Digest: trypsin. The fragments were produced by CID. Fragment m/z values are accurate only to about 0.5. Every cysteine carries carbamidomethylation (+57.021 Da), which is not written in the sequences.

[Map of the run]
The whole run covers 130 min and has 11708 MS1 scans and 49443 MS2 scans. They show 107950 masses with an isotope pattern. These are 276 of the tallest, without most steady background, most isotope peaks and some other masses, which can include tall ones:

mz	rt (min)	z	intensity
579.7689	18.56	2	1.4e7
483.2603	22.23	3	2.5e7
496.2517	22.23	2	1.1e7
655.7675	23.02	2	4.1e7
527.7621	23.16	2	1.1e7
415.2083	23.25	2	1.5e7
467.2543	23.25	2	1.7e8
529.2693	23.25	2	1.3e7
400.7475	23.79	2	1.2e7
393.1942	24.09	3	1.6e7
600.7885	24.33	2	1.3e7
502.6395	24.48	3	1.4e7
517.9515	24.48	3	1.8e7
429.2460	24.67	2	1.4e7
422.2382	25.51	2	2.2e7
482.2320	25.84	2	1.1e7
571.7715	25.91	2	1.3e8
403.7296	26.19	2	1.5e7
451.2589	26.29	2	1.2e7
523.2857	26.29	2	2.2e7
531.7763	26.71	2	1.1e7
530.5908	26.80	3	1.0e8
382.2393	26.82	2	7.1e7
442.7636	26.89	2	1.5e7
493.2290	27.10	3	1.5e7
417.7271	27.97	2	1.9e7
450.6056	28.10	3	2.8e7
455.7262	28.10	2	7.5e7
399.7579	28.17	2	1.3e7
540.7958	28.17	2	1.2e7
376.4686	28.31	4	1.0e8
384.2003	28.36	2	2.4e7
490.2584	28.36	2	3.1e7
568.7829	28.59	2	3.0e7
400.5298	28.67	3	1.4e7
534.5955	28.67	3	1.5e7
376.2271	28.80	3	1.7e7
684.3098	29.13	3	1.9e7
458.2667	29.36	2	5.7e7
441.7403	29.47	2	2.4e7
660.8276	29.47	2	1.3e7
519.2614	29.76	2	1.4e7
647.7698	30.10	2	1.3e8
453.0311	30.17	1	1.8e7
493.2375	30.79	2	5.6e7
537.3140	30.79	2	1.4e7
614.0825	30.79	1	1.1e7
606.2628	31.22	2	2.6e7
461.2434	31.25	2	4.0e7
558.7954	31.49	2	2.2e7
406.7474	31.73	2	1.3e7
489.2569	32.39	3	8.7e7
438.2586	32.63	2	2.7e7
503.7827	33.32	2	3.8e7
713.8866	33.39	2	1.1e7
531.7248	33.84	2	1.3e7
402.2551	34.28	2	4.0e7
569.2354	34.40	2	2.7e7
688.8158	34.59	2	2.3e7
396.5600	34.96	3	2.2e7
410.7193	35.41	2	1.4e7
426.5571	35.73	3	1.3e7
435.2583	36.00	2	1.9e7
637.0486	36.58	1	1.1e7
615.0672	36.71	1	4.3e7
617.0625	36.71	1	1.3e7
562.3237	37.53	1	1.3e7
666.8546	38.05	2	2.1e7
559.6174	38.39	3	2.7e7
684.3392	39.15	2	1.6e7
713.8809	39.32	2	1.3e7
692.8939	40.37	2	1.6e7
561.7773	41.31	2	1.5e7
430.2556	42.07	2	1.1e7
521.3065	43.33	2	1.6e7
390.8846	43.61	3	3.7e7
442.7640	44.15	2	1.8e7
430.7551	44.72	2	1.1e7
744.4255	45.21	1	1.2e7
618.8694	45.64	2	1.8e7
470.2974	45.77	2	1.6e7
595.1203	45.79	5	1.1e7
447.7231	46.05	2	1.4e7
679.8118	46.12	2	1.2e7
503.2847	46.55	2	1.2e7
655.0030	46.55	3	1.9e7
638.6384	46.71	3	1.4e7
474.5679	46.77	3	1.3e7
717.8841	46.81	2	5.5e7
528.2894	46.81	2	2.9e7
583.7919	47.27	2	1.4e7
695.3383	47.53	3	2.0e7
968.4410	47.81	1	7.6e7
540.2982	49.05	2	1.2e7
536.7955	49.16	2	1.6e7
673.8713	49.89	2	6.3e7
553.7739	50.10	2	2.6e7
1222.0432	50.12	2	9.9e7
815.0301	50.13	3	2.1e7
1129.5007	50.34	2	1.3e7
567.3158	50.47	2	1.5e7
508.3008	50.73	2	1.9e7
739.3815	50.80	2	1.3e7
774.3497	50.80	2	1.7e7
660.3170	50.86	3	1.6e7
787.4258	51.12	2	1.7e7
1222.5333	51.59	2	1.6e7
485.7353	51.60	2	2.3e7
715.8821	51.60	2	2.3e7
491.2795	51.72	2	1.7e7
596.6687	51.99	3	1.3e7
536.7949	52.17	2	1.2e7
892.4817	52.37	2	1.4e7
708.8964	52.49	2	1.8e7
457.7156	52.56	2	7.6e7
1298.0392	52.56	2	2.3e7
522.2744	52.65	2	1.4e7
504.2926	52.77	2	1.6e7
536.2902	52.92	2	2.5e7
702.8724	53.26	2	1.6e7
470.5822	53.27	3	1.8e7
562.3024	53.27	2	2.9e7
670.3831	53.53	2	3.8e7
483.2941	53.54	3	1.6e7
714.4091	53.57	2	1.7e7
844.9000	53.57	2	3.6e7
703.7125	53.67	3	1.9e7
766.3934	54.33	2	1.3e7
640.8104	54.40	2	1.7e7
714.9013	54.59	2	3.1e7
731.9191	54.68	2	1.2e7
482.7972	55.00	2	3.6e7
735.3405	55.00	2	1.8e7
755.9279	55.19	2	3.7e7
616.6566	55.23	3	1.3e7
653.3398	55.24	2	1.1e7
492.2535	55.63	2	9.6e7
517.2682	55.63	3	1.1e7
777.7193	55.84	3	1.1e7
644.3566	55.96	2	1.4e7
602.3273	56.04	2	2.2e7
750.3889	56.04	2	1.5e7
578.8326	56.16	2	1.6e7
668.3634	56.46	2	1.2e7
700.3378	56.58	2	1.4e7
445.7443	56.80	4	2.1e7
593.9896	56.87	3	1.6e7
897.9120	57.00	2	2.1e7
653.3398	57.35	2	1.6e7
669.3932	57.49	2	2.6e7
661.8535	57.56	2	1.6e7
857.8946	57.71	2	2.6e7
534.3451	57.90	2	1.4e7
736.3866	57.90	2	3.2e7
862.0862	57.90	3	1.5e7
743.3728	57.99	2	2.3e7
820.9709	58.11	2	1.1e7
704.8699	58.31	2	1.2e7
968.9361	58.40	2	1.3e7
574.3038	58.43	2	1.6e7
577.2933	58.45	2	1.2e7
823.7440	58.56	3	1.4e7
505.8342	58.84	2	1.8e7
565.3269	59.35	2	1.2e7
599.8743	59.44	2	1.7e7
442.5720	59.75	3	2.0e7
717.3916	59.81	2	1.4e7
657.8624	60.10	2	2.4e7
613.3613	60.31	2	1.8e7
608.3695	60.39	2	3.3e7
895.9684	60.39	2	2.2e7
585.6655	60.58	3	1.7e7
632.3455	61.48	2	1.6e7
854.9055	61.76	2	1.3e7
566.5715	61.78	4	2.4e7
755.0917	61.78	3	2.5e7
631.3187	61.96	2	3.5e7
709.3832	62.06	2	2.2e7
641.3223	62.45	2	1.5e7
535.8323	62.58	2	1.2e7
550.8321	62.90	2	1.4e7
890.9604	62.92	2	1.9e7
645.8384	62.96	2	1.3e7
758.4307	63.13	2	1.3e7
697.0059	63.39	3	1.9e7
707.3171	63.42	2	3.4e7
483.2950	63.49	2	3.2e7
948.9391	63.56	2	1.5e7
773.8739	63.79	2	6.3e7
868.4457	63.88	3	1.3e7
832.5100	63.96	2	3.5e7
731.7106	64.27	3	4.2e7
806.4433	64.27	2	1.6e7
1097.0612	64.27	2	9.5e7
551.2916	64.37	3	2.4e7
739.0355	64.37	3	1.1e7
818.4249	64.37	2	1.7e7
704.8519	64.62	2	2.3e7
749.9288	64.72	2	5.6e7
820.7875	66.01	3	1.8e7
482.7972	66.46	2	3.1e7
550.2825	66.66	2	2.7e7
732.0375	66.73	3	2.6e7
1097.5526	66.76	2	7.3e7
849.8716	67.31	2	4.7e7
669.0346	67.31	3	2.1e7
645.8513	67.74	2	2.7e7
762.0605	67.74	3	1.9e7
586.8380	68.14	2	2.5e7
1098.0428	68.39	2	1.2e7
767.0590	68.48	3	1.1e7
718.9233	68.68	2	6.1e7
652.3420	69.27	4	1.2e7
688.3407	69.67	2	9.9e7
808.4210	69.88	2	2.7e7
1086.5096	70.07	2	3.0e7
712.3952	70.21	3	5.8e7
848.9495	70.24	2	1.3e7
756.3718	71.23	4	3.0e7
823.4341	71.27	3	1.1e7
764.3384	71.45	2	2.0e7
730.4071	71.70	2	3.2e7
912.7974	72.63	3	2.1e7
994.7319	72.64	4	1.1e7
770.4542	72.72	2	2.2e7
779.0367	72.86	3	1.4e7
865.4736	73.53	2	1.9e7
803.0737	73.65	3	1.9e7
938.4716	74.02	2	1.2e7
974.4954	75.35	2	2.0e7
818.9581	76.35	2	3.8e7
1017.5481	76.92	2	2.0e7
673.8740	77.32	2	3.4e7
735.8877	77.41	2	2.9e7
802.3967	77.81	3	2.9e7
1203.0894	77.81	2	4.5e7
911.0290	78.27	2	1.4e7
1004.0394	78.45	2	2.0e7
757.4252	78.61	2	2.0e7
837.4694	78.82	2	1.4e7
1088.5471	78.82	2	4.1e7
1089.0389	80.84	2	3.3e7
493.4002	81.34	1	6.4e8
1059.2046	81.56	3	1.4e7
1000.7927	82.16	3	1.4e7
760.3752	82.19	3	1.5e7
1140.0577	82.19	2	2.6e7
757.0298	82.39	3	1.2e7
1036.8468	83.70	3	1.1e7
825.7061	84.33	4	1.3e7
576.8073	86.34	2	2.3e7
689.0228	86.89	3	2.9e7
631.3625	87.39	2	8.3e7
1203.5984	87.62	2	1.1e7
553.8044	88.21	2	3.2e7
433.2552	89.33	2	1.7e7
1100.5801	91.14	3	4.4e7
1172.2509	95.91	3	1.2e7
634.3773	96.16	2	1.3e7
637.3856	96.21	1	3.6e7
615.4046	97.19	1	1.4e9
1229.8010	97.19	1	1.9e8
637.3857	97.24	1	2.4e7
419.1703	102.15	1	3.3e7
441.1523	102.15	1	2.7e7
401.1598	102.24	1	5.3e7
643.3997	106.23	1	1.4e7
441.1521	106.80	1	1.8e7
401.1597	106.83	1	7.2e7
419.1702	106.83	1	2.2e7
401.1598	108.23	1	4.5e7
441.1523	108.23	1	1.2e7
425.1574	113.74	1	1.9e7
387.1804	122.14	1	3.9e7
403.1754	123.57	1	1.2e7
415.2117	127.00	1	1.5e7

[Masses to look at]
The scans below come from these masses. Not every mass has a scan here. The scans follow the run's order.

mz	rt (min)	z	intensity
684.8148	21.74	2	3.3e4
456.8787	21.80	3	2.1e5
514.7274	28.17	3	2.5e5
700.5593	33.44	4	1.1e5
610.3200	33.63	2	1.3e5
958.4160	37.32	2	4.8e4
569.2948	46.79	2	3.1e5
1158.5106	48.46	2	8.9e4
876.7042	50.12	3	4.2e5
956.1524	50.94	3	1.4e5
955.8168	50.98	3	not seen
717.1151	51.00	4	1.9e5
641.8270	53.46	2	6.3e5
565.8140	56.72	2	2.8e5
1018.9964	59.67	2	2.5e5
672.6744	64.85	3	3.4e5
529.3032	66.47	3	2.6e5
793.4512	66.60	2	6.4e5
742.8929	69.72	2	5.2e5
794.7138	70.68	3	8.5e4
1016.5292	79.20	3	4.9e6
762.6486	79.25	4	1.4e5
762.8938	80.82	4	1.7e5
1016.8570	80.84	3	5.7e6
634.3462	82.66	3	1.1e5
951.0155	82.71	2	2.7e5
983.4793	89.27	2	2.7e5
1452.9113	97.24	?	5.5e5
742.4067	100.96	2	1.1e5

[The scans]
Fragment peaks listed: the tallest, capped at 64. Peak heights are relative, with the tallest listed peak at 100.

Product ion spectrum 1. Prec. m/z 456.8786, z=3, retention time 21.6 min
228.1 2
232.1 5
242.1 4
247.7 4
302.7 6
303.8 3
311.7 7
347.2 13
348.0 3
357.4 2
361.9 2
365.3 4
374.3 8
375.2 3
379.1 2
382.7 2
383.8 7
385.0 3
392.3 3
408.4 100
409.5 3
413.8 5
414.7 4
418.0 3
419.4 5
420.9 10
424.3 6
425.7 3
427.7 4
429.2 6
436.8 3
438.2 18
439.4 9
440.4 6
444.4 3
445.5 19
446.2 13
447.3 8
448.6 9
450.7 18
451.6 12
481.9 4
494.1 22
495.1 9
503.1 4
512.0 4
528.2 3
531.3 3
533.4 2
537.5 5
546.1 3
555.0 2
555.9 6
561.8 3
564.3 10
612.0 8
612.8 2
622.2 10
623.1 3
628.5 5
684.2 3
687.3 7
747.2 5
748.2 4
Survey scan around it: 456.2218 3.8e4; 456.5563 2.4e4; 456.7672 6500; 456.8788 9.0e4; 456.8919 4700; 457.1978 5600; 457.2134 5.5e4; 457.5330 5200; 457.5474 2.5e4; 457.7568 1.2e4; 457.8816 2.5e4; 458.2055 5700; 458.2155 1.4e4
Fragment annotation: 232.1 -> y2; 347.2 -> y3; 494.1 -> y4; 622.2 -> y5; 564.3 -> y9²⁺; 242.1 -> b2; 531.3 -> b4; 747.2 -> b6; 374.3 -> b6²⁺; 438.2 -> b7²⁺; 495.1 -> y4 13C; 623.1 -> y5 13C
Putative peptide: LKECSEQFN(+0.98)GR - secure, 98%

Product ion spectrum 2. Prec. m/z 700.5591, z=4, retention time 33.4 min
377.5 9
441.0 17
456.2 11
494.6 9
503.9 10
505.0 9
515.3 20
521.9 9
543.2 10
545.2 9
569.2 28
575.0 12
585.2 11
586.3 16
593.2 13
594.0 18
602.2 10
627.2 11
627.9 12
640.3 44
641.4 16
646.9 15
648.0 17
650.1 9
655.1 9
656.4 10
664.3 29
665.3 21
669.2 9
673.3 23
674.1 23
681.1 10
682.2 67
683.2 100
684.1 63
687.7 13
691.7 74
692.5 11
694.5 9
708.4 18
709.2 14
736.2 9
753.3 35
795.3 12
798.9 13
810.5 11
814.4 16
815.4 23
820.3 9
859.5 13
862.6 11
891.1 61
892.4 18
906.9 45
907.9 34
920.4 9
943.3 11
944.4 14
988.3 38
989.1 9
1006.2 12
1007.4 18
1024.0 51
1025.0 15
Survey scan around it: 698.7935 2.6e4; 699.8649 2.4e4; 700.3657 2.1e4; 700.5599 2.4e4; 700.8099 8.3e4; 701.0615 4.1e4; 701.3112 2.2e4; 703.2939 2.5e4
Fragment annotation: 441.0 -> y3; 569.2 -> y4; 640.3 -> y5; 753.3 -> y6; 708.4 -> y12²⁺; 814.4 -> y14²⁺; 891.1 -> y23³⁺; 920.4 -> b8; 798.9 -> b14²⁺; 906.9 -> b16²⁺; 988.3 -> b17²⁺; 1024.0 -> b18²⁺; 683.2 -> b18³⁺; 641.4 -> y5 13C
Putative peptide: KSGEYEPEDHPDPDTDYALAQEHR - secure, 99%

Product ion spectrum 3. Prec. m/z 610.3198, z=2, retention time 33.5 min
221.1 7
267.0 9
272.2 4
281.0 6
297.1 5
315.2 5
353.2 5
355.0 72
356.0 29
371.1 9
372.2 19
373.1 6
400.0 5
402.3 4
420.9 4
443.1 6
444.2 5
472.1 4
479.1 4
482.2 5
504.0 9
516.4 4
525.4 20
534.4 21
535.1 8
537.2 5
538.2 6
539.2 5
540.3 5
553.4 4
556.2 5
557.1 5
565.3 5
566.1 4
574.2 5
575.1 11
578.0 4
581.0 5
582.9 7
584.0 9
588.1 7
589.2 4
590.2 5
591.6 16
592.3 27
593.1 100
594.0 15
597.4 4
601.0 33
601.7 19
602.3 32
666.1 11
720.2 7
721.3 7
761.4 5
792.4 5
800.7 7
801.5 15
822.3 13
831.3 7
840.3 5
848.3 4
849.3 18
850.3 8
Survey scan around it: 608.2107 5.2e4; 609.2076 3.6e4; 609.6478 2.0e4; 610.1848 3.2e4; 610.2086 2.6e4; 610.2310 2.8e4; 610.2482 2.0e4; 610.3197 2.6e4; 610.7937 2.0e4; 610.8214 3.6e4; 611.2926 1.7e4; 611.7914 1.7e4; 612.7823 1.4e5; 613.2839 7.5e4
Fragment annotation: 315.2 -> y3; 372.2 -> y4; 443.1 -> y5; 720.2 -> y7; 849.3 -> y8; 525.4 -> y10²⁺; 272.2 -> b3; 371.1 -> b4; 848.3 -> b8; 297.1 -> y3-H2O; 353.2 -> b4-H2O; 482.2 -> b5-H2O; 472.1 -> a5; 601.0 -> prec-H2O²⁺; 602.3 -> prec-NH3²⁺; 373.1 -> y4 13C; 850.3 -> y8 13C
Putative peptide: GITVENYAGPAK - secure, 99%

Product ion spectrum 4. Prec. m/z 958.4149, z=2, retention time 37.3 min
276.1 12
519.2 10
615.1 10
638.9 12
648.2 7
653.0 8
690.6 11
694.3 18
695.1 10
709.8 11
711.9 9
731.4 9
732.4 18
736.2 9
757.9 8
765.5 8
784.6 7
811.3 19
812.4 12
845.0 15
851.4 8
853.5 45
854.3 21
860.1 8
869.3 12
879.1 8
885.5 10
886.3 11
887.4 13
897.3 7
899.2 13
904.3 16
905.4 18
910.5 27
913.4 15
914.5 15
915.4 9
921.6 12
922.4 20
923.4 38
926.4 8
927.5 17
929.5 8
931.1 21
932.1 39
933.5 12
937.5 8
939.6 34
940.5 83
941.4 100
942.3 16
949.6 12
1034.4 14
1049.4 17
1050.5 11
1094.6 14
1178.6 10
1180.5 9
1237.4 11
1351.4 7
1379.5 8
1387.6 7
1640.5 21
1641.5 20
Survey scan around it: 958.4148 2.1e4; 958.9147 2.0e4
Fragment annotation: 276.1 -> y2; 519.2 -> y5; 648.2 -> y6; 811.3 -> y7; 1049.4 -> y9; 1180.5 -> y10; 1237.4 -> y11; 1351.4 -> y12; 853.5 -> y15²⁺; 736.2 -> b7; 1640.5 -> b15; 1379.5 -> b12-H2O; 949.6 -> prec-H2O²⁺; 812.4 -> y7 13C; 1050.5 -> y9 13C; 1641.5 -> b15 13C
Putative peptide: (-17.03)-QVPEQNGMTHYEAGDTR - secure, 99%

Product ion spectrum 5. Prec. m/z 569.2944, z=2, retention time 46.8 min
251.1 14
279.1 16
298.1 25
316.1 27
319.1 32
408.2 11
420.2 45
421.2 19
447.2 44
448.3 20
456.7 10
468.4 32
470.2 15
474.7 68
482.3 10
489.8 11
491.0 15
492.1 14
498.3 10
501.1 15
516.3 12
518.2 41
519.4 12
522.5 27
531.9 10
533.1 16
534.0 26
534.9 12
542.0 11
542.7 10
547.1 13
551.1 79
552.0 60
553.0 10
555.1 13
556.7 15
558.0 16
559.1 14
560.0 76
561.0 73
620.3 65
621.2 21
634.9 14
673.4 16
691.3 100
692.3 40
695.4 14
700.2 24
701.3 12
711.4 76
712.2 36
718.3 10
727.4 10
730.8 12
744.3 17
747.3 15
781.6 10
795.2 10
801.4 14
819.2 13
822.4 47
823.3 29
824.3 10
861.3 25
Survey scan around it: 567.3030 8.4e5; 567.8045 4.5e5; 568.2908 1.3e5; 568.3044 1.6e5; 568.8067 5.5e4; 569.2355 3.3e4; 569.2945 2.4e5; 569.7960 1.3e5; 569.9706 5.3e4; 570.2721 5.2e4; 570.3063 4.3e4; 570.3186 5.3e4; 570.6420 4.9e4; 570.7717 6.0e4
Fragment annotation: 319.1 -> y3; 420.2 -> y4; 533.1 -> y5; 620.3 -> y6; 691.3 -> y7; 822.4 -> y8; 468.4 -> y9²⁺; 316.1 -> b3; 447.2 -> b4; 518.2 -> b5; 718.3 -> b7; 298.1 -> b3-H2O; 700.2 -> b7-H2O; 801.4 -> b8-H2O; 560.0 -> prec-H2O²⁺; 519.4 -> b5 13C; 621.2 -> y6 13C; 692.3 -> y7 13C; 701.3 -> b7-H2O 13C; 823.3 -> y8 13C
Putative peptide: DSLMASITTAK - secure, 99%

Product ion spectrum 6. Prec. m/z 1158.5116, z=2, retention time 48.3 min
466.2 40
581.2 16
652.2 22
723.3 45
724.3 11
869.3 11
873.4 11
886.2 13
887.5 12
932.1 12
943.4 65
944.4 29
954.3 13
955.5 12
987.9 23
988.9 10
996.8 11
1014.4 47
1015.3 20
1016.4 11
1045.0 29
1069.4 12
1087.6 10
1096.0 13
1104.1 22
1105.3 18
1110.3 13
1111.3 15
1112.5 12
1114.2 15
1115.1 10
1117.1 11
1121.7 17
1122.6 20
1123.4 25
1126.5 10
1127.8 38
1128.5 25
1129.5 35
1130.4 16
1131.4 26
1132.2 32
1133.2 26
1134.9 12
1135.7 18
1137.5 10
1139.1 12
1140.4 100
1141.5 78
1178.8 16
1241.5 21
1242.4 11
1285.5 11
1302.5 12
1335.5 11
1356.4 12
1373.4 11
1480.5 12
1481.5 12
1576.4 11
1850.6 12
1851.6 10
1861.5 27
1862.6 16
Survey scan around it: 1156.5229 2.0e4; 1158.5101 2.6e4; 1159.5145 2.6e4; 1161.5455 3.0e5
Fragment annotation: 466.2 -> y4; 581.2 -> y5; 652.2 -> y6; 723.3 -> y7; 886.2 -> y8; 943.4 -> y9; 1014.4 -> y10; 1128.5 -> y11; 1241.5 -> y12; 987.9 -> y18²⁺; 1045.0 -> y19²⁺; 1302.5 -> b11; 1373.4 -> b12; 1850.6 -> b17; 869.3 -> y8-NH3; 1285.5 -> b11-NH3; 1356.4 -> b12-NH3; 724.3 -> y7 13C; 944.4 -> y9 13C; 1015.3 -> y10 13C; 1242.4 -> y12 13C; 1851.6 -> b17 13C
Putative peptide: LNNIGCCNELNAGYAADGYAR - secure, 99%

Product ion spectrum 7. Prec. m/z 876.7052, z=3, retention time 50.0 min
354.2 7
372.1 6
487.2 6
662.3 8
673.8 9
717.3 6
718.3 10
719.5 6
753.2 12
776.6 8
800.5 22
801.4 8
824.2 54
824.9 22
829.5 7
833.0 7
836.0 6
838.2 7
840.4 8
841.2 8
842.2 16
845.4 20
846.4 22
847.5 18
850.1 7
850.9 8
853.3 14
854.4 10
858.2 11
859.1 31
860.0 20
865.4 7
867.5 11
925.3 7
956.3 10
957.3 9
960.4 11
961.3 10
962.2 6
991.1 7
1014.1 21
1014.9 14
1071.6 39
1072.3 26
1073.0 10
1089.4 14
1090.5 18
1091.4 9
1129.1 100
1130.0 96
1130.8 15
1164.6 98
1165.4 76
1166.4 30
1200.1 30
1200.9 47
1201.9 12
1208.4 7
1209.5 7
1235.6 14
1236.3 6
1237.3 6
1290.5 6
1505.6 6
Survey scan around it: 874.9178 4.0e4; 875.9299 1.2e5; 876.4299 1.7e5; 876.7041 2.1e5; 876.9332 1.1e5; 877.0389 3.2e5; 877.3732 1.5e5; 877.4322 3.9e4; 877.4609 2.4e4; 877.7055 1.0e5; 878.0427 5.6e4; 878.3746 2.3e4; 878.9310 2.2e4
Fragment annotation: 662.3 -> y5; 841.2 -> y14²⁺; 956.3 -> y16²⁺; 1014.1 -> y17²⁺; 1071.6 -> y18²⁺; 1129.1 -> y19²⁺; 753.2 -> y19³⁺; 1164.6 -> y20²⁺; 1200.1 -> y21²⁺; 800.5 -> y21³⁺; 1235.6 -> y22²⁺; 824.2 -> y22³⁺; 853.3 -> y23³⁺; 372.1 -> b5; 487.2 -> b6; 717.3 -> b8; 1290.5 -> b13; 1208.4 -> y10-NH3; 354.2 -> b5-H2O; 1209.5 -> y10-NH3 13C
Putative peptide: ASAAADDDDDDIDLFGEETEEEKK - probable, 90%

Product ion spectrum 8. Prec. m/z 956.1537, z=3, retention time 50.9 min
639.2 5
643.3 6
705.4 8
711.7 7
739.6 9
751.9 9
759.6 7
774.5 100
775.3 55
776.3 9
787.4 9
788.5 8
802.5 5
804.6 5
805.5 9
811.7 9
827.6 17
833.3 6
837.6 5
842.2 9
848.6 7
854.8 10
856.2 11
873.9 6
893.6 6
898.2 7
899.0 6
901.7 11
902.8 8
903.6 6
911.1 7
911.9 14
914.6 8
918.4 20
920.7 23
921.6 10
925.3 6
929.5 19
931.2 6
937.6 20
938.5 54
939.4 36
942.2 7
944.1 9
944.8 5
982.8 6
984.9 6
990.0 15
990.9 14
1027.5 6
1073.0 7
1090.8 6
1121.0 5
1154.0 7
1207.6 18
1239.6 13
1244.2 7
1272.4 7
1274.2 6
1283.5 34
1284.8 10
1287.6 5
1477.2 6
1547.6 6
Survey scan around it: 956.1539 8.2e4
Fragment annotation: 1283.5 -> y23²⁺; 639.2 -> b6; 805.5 -> b15²⁺; 856.2 -> b16²⁺; 1239.6 -> y11-NH3; 705.4 -> b13²⁺ or y19³⁺
Putative peptide: DGKPIQLTEGQEITVTTDYSIKGDEK picked at isotope +1 - favoured, 75% or QHHCPAQSAFLLSPSDTSPVLPHLAR - outside chance, 10%
Another sequence also explains some of the peaks.

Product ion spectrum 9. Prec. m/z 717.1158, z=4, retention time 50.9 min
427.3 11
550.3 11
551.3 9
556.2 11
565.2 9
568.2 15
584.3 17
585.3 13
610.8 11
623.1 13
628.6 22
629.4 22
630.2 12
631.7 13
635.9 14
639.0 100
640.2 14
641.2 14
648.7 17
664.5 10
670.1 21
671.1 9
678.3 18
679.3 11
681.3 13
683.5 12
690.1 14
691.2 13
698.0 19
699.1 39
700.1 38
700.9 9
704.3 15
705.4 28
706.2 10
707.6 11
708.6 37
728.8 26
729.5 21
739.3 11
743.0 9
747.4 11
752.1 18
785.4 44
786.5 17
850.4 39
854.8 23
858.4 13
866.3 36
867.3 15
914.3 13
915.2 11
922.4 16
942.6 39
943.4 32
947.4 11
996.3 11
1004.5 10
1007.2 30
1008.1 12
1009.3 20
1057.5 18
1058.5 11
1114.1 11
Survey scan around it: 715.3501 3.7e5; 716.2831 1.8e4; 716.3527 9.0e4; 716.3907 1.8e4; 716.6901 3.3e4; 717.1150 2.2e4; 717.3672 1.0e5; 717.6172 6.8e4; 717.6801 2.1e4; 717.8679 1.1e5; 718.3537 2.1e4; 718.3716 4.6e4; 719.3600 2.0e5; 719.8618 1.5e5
Fragment annotation: 728.8 -> y13²⁺; 785.4 -> y14²⁺; 850.4 -> y15²⁺; 914.3 -> y16²⁺; 942.6 -> y17²⁺; 1007.2 -> y18²⁺; 1057.5 -> y19²⁺; 1114.1 -> y20²⁺; 427.3 -> b8²⁺; 584.3 -> b11²⁺; 705.4 -> b13²⁺ or y19³⁺
Putative peptide: DGKPIQLTEGQEITVTTDYSIKGDEK - probable, 90%

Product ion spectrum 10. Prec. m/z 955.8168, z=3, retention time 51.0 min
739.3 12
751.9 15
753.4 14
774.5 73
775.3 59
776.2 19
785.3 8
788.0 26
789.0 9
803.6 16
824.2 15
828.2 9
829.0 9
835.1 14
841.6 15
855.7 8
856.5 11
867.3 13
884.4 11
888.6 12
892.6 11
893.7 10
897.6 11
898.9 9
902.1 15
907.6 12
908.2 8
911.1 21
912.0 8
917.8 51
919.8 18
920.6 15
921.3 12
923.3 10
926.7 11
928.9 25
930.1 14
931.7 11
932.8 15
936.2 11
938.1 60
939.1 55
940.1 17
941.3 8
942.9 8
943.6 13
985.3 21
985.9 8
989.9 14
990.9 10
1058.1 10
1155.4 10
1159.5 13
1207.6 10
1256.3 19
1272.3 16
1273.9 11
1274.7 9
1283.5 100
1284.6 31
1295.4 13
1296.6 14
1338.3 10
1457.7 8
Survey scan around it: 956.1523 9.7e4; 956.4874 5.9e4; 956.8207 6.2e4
Fragment annotation: 1155.4 -> y10; 1256.3 -> y11; 785.3 -> y14²⁺; 1283.5 -> y23²⁺; 917.8 -> y25³⁺; 1296.6 -> b12; 1295.4 -> b24²⁺; 921.3 -> y8-H2O
Putative peptide: DGKPIQLTEGQEITVTTDYSIKGDEK - probable, 90%

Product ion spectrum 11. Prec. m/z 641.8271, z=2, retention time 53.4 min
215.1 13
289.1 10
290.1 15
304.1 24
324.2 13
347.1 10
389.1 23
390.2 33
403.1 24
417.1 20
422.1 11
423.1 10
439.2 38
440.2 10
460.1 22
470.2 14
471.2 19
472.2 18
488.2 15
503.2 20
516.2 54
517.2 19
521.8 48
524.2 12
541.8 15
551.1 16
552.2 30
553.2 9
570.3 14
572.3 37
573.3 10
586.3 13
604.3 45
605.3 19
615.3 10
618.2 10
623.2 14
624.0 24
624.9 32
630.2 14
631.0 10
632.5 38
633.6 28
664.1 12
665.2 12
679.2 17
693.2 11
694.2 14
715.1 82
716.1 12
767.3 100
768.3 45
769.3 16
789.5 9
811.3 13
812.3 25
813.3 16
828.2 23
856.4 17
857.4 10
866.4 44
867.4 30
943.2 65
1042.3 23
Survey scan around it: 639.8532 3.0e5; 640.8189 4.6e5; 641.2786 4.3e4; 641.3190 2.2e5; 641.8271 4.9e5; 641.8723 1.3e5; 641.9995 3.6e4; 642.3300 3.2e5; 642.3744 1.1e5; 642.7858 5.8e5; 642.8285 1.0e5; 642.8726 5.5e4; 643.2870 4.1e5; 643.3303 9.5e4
Fragment annotation: 289.1 -> y2; 390.2 -> y3; 503.2 -> y4; 604.3 -> y5; 767.3 -> y6; 866.4 -> y7; 304.1 -> b3; 417.1 -> b4; 516.2 -> b5; 679.2 -> b6; 586.3 -> y5-H2O; 389.1 -> a4; 488.2 -> a5; 632.5 -> prec-H2O²⁺; 517.2 -> b5 13C; 605.3 -> y5 13C; 768.3 -> y6 13C; 867.4 -> y7 13C
Putative peptide: MGDIVYTLTNR - secure, 99%

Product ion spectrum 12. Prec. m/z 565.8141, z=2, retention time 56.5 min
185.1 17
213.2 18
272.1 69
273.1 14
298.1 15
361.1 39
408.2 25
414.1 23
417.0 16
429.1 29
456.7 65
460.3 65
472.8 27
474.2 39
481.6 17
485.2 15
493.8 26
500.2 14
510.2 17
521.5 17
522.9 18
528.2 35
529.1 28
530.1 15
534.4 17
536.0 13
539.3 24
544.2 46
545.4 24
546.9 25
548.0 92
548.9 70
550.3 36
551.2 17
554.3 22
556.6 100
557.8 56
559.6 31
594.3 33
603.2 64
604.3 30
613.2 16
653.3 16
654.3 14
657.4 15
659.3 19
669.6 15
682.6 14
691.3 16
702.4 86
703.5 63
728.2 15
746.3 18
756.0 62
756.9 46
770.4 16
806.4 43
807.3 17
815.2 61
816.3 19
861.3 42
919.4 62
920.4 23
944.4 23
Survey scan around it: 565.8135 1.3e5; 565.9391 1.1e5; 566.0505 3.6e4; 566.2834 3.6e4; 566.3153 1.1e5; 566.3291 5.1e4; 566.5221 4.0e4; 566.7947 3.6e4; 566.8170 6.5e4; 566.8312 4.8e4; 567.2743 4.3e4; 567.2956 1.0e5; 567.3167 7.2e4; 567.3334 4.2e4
Fragment annotation: 361.1 -> y2; 474.2 -> y3; 603.2 -> y4; 702.4 -> y5; 815.2 -> y6; 408.2 -> y6²⁺; 944.4 -> y7; 472.8 -> y7²⁺; 429.1 -> b4; 528.2 -> b5; 657.4 -> b6; 770.4 -> b7; 298.1 -> b3-H2O; 510.2 -> b5-H2O; 500.2 -> a5; 556.6 -> prec-H2O²⁺; 604.3 -> y4 13C; 816.3 -> y6 13C
Putative peptide: VSEIVELWR - uncertain, 50% or VSEIVEIWR - uncertain, 50%
I/L variants: identical fragment masses.

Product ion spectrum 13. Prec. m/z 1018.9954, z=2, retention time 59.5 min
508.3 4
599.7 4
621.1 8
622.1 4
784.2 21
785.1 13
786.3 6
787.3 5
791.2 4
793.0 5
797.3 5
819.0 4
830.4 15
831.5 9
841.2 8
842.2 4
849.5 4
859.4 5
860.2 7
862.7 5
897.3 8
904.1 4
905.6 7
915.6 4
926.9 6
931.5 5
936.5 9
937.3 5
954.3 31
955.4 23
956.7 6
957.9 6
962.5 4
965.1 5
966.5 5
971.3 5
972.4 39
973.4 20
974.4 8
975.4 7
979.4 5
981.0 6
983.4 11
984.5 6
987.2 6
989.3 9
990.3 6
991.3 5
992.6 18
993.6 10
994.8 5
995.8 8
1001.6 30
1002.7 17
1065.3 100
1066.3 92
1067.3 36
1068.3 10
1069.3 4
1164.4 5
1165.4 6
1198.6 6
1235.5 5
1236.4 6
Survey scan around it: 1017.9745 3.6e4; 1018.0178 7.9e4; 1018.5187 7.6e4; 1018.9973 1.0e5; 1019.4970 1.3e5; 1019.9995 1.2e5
Fragment annotation: 621.1 -> y5; 784.2 -> y6; 897.3 -> y7; 1065.3 -> y9; 1164.4 -> y10; 786.3 -> b7; 972.4 -> b9; 954.3 -> b9-H2O; 1235.5 -> b12-H2O; 622.1 -> y5 13C; 785.1 -> y6 13C; 955.4 -> b9-H2O 13C; 973.4 -> b9 13C
Putative peptide: ILISEDDSVPALYDCQAK - secure, 99%

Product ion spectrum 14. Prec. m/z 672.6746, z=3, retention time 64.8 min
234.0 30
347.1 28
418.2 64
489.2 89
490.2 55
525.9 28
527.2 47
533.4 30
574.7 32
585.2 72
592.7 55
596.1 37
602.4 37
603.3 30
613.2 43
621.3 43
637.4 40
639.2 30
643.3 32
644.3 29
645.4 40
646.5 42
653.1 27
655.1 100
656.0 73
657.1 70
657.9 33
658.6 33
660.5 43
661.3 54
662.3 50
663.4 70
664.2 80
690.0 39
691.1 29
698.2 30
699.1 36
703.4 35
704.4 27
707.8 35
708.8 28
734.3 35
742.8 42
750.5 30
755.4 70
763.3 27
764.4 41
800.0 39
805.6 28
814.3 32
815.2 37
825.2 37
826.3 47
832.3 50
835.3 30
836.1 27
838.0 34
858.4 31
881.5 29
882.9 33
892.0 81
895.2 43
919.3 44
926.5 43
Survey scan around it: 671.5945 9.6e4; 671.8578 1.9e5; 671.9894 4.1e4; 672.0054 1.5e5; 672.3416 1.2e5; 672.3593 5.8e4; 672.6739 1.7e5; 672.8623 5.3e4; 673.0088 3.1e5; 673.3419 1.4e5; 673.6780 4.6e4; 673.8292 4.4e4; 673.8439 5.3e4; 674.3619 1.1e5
Fragment annotation: 234.0 -> y2; 347.1 -> y3; 418.2 -> y4; 489.2 -> y5; 602.4 -> y6; 703.4 -> y7; 832.3 -> y8; 525.9 -> y10²⁺; 653.1 -> b7; 527.2 -> b11²⁺; 592.7 -> b12²⁺; 707.8 -> b14²⁺; 764.4 -> b15²⁺; 800.0 -> b16²⁺; 892.0 -> b18²⁺; 835.3 -> b17²⁺ or b9-H2O
Putative peptide: GNAGTHDLSLSMETLAALSK - secure, 99%

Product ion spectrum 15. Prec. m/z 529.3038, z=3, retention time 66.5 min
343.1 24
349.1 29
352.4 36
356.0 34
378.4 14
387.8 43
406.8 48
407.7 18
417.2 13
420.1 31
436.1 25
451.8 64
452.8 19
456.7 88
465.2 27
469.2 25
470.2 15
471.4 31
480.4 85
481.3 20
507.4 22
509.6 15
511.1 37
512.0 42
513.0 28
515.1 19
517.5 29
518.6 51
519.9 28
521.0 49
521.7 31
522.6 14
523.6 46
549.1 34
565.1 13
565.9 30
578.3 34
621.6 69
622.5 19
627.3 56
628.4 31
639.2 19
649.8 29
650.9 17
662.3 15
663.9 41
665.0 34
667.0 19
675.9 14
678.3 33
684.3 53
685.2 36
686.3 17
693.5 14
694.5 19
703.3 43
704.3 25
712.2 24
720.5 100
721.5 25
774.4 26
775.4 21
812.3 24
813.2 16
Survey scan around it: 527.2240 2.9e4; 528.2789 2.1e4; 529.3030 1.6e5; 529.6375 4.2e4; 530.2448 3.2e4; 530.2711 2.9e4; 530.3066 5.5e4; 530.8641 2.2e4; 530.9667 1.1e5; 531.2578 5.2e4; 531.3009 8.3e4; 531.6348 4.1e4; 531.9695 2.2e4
Fragment annotation: 684.3 -> y6; 378.4 -> y7²⁺; 812.3 -> y8; 406.8 -> y8²⁺; 480.4 -> y9²⁺; 693.5 -> y13²⁺; 627.3 -> b6; 774.4 -> b7; 387.8 -> b7²⁺; 451.8 -> b9²⁺; 565.9 -> b11²⁺; 663.9 -> b13²⁺; 720.5 -> b14²⁺; 523.6 -> prec-H2O³⁺; 813.2 -> y8 13C
Putative peptide: VTAELLFGANNPVLK - probable, 90%

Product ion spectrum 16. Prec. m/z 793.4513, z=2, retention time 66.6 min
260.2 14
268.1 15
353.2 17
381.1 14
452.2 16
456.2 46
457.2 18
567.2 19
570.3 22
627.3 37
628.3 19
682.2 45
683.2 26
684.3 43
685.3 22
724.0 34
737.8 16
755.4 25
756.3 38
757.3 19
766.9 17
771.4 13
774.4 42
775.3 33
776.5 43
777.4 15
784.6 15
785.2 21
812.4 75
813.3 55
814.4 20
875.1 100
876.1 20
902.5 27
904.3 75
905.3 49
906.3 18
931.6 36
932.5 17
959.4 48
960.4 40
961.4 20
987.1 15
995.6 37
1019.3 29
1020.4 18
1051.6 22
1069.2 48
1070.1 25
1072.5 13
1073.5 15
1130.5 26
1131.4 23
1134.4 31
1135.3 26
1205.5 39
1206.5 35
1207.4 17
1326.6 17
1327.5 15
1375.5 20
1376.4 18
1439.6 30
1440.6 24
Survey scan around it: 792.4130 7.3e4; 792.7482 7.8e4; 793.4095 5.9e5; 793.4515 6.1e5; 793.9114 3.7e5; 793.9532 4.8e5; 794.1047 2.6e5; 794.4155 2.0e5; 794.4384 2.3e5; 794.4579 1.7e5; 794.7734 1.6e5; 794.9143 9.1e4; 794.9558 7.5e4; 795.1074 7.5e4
The same neutral mass as scan 15, in a different charge state and at about the same time. Shared peaks include scan 15's b6, b7, y6 and y8.
Fragment annotation: 260.2 -> y2; 456.2 -> y4; 570.3 -> y5; 684.3 -> y6; 755.4 -> y7; 812.4 -> y8; 959.4 -> y9; 1072.5 -> y10; 627.3 -> b6; 774.4 -> b7; 902.5 -> b9; 1130.5 -> b11; 1326.6 -> b13; 1439.6 -> b14; 784.6 -> prec-H2O²⁺; 457.2 -> y4 13C; 628.3 -> b6 13C; 685.3 -> y6 13C; 1131.4 -> b11 13C; 1327.5 -> b13 13C; 1440.6 -> b14 13C
Putative peptide: VTAELLFGANNPVLK - secure, 99%

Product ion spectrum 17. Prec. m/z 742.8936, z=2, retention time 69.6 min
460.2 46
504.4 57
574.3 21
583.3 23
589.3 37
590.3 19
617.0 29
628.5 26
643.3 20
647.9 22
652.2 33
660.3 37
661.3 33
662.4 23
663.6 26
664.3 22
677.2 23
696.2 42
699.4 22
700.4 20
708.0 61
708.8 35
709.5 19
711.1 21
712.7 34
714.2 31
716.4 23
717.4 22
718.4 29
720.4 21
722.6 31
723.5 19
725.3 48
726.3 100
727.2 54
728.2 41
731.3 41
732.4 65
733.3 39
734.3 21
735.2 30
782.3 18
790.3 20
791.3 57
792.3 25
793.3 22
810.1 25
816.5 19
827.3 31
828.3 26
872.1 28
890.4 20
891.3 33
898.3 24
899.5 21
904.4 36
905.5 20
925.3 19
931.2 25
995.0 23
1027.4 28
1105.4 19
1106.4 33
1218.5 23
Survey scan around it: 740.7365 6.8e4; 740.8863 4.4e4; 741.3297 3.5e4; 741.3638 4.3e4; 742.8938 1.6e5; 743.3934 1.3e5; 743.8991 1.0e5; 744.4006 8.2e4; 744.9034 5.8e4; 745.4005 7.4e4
Fragment annotation: 890.4 -> y7; 696.2 -> b7; 643.3 -> y5-H2O
Putative peptide: APVIDVTQFGYFK - uncertain, 60%

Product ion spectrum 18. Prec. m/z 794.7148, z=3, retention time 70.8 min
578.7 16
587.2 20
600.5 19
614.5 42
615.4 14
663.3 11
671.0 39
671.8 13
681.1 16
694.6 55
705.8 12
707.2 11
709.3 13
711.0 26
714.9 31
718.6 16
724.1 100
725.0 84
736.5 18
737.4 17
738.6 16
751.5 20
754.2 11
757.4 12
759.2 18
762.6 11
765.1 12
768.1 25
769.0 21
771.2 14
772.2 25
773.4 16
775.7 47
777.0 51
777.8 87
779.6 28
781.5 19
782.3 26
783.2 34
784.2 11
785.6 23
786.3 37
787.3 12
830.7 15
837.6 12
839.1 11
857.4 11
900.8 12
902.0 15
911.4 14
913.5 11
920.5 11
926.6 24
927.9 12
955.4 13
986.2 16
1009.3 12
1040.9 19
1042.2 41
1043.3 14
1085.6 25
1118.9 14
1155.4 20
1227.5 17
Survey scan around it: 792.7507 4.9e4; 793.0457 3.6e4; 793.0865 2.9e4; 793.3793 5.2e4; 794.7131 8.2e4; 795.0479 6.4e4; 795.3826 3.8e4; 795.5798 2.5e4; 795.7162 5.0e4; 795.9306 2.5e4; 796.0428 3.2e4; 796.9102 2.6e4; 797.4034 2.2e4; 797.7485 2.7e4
Fragment annotation: 711.0 -> y6; 955.4 -> y8; 1042.2 -> y9; 1155.4 -> y10; 663.3 -> y12²⁺; 1227.5 -> b11; 614.5 -> b11²⁺; 671.0 -> b12²⁺; 775.7 -> y14²⁺ or y20³⁺; 1043.3 -> y9 13C
Putative peptide: GLLEYAWSHAVISDEQYDSAK - secure, 98%

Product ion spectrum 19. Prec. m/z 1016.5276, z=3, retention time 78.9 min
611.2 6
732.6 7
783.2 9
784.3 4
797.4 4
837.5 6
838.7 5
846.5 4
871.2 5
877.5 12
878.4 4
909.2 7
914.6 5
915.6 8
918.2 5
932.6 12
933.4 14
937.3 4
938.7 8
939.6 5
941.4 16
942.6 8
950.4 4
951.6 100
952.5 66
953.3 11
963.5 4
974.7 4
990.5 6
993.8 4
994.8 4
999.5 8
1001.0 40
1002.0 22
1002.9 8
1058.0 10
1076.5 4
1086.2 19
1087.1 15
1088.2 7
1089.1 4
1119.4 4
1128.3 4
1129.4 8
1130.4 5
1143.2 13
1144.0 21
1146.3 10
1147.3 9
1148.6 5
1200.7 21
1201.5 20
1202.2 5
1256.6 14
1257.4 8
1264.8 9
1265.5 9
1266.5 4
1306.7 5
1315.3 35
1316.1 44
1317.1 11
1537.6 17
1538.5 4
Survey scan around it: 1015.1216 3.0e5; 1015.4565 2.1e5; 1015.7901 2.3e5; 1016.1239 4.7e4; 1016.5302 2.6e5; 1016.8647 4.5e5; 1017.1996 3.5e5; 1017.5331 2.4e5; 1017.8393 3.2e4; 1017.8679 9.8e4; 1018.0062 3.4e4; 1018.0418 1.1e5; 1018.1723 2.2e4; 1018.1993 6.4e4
Fragment annotation: 611.2 -> y5; 783.2 -> y7; 732.6 -> y13²⁺; 846.5 -> y15²⁺; 951.6 -> y17²⁺; 1001.0 -> y18²⁺; 1058.0 -> y19²⁺; 1086.2 -> y20²⁺; 1143.2 -> y21²⁺; 1200.7 -> y22²⁺; 1264.8 -> y23²⁺; 1315.3 -> y24²⁺; 938.7 -> y26³⁺; 1146.3 -> b11; 1316.1 -> b25²⁺; 877.5 -> b8 or y24³⁺; 784.3 -> y7 13C; 1147.3 -> b11 13C
Putative peptide: YAAITQDNGLVPIVEPEILLDGDHGIER - secure, 99%

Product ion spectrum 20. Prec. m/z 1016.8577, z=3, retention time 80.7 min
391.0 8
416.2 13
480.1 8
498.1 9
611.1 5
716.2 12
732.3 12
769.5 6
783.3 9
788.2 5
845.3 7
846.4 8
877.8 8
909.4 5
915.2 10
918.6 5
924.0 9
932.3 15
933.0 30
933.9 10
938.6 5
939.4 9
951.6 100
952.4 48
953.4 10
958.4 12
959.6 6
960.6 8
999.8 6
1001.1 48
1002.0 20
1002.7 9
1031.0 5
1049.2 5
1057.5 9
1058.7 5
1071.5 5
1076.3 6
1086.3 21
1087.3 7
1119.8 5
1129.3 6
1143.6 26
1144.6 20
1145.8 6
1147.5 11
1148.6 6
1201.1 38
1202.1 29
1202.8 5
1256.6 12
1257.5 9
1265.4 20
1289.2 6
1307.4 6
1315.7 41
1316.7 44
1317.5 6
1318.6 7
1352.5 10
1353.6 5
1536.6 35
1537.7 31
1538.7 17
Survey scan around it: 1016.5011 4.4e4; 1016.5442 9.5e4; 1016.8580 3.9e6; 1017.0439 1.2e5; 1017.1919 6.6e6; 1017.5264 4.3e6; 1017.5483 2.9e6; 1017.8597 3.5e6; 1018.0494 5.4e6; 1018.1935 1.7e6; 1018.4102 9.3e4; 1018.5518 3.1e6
Relative to scan 19, this peptide measures about 0.99 Da heavier. Shared peaks include that scan's y13²⁺, y15²⁺, y17²⁺, y18²⁺, y20²⁺, y21²⁺, y22²⁺ and y24²⁺.
Fragment annotation: 783.3 -> y7; 732.3 -> y13²⁺; 846.4 -> y15²⁺; 951.6 -> y17²⁺; 1001.1 -> y18²⁺; 1057.5 -> y19²⁺; 1086.3 -> y20²⁺; 1143.6 -> y21²⁺; 1201.1 -> y22²⁺; 1265.4 -> y23²⁺; 1315.7 -> y24²⁺; 877.8 -> y24³⁺; 915.2 -> y25³⁺; 1147.5 -> b11; 1076.3 -> b20²⁺; 1316.7 -> b25²⁺; 1148.6 -> b11 13C
Putative peptide: YAAITQDN(+0.98)GLVPIVEPEILLDGDHGIER - probable, 85%

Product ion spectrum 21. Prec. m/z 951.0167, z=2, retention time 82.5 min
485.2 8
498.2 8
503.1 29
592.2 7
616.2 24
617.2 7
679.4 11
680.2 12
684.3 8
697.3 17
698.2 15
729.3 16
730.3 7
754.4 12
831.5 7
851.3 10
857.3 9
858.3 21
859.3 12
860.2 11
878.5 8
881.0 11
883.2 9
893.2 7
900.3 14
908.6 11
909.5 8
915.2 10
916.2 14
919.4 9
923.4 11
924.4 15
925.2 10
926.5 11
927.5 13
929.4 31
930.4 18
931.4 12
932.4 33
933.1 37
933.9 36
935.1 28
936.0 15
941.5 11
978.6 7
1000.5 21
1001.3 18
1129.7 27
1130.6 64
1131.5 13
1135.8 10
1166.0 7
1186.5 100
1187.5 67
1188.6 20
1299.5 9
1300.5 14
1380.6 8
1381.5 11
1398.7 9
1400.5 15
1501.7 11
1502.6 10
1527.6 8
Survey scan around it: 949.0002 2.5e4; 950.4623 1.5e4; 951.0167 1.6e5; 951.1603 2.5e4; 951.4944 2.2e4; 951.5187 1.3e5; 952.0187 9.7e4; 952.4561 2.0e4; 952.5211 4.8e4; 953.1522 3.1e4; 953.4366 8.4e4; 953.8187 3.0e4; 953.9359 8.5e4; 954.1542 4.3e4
Fragment annotation: 503.1 -> y4; 616.2 -> y5; 729.3 -> y6; 858.3 -> y7; 929.4 -> y8; 1000.5 -> y9; 1186.5 -> y11; 1299.5 -> y12; 1400.5 -> y13; 1501.7 -> y14; 851.3 -> y16²⁺; 1398.7 -> b14; 1527.6 -> b15; 485.2 -> y4-H2O; 697.3 -> b7-H2O; 754.4 -> b8-H2O; 1380.6 -> b14-H2O; 1381.5 -> b14-NH3; 617.2 -> y5 13C; 730.3 -> y6 13C; 859.3 -> y7 13C; 930.4 -> y8 13C; 1187.5 -> y11 13C; 1502.6 -> y14 13C
Putative peptide: AQSITTIGEAAELIENLK - secure, 99%

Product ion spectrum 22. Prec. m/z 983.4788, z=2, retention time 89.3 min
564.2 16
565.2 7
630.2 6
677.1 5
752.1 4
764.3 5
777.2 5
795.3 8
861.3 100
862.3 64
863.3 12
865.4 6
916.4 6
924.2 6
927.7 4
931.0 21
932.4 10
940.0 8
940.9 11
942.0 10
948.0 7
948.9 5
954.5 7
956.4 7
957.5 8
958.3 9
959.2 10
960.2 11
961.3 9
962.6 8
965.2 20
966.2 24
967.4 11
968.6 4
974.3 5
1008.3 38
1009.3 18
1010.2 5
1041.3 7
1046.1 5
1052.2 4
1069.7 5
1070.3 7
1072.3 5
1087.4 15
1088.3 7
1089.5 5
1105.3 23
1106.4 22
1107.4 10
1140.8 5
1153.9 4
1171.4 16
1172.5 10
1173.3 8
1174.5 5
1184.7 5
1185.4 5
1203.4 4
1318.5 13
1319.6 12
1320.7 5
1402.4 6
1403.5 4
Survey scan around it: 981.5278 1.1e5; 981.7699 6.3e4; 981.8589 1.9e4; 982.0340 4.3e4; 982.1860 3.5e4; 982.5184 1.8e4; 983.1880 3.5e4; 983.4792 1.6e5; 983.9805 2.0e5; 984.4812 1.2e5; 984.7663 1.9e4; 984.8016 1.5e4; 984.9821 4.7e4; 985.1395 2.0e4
Fragment annotation: 564.2 -> y4; 677.1 -> y5; 764.3 -> y6; 861.3 -> y7; 1008.3 -> y8; 1171.4 -> y9; 1318.5 -> y10; 795.3 -> b7; 958.3 -> b8; 1105.3 -> b9; 1402.4 -> b12; 630.2 -> b6-H2O; 777.2 -> b7-H2O; 1087.4 -> b9-H2O; 1185.4 -> b10-NH3; 974.3 -> prec-H2O²⁺; 565.2 -> y4 13C; 862.3 -> y7 13C; 1009.3 -> y8 13C; 1172.5 -> y9 13C; 1319.6 -> y10 13C; 1403.5 -> b12 13C
Putative peptide: DQIGSFFYFPSLNFQR - probable, 95%

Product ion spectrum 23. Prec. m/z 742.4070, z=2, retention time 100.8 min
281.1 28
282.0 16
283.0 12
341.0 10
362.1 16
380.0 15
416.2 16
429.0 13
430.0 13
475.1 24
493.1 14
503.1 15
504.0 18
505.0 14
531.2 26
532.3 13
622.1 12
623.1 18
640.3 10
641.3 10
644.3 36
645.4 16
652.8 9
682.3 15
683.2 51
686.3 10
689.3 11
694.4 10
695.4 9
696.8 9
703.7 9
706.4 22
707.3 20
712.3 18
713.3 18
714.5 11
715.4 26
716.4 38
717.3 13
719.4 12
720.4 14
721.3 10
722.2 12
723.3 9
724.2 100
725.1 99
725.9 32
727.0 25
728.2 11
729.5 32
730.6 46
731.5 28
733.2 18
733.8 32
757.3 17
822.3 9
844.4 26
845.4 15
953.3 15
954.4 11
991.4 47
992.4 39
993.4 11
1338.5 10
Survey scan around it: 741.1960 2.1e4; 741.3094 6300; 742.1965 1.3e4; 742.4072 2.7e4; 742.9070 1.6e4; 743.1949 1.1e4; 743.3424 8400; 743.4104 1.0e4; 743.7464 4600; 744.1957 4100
Fragment annotation: 416.2 -> y4; 531.2 -> y5; 644.3 -> y6; 757.3 -> y7; 844.4 -> y8; 991.4 -> y9; 380.0 -> b3; 493.1 -> b4; 640.3 -> b5; 953.3 -> b8; 475.1 -> b4-H2O; 622.1 -> b5-H2O; 822.3 -> b7-H2O; 733.2 -> prec-H2O²⁺; 645.4 -> y6 13C; 845.4 -> y8 13C; 954.4 -> b8 13C
Putative peptide: DYTIFSLIDGLVK - secure, 99%

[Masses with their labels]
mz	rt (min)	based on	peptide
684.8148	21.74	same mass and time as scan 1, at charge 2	LKECSEQFN(+0.98)GR
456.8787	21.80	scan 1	LKECSEQFN(+0.98)GR
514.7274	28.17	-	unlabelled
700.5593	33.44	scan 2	KSGEYEPEDHPDPDTDYALAQEHR
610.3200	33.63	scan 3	GITVENYAGPAK
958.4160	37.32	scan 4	(-17.03)-QVPEQNGMTHYEAGDTR
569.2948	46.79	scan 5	DSLMASITTAK
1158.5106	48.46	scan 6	LNNIGCCNELNAGYAADGYAR
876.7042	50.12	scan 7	ASAAADDDDDDIDLFGEETEEEKK
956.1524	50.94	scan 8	DGKPIQLTEGQEITVTTDYSIKGDEK picked at isotope +1 (uncertain)
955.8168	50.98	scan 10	DGKPIQLTEGQEITVTTDYSIKGDEK
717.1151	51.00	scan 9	DGKPIQLTEGQEITVTTDYSIKGDEK
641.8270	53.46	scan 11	MGDIVYTLTNR
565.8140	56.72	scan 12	VSEIVELWR (I or L uncertain)
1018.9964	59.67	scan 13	ILISEDDSVPALYDCQAK
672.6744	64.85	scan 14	GNAGTHDLSLSMETLAALSK
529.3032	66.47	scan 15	VTAELLFGANNPVLK
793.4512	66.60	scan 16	VTAELLFGANNPVLK
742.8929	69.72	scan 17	APVIDVTQFGYFK (uncertain)
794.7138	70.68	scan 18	GLLEYAWSHAVISDEQYDSAK
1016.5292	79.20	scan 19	YAAITQDNGLVPIVEPEILLDGDHGIER
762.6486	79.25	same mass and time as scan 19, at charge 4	YAAITQDNGLVPIVEPEILLDGDHGIER
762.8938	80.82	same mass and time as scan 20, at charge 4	YAAITQDN(+0.98)GLVPIVEPEILLDGDHGIER
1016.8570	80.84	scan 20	YAAITQDN(+0.98)GLVPIVEPEILLDGDHGIER
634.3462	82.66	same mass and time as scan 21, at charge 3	AQSITTIGEAAELIENLK
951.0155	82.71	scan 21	AQSITTIGEAAELIENLK
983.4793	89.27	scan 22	DQIGSFFYFPSLNFQR
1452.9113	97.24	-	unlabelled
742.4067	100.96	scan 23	DYTIFSLIDGLVK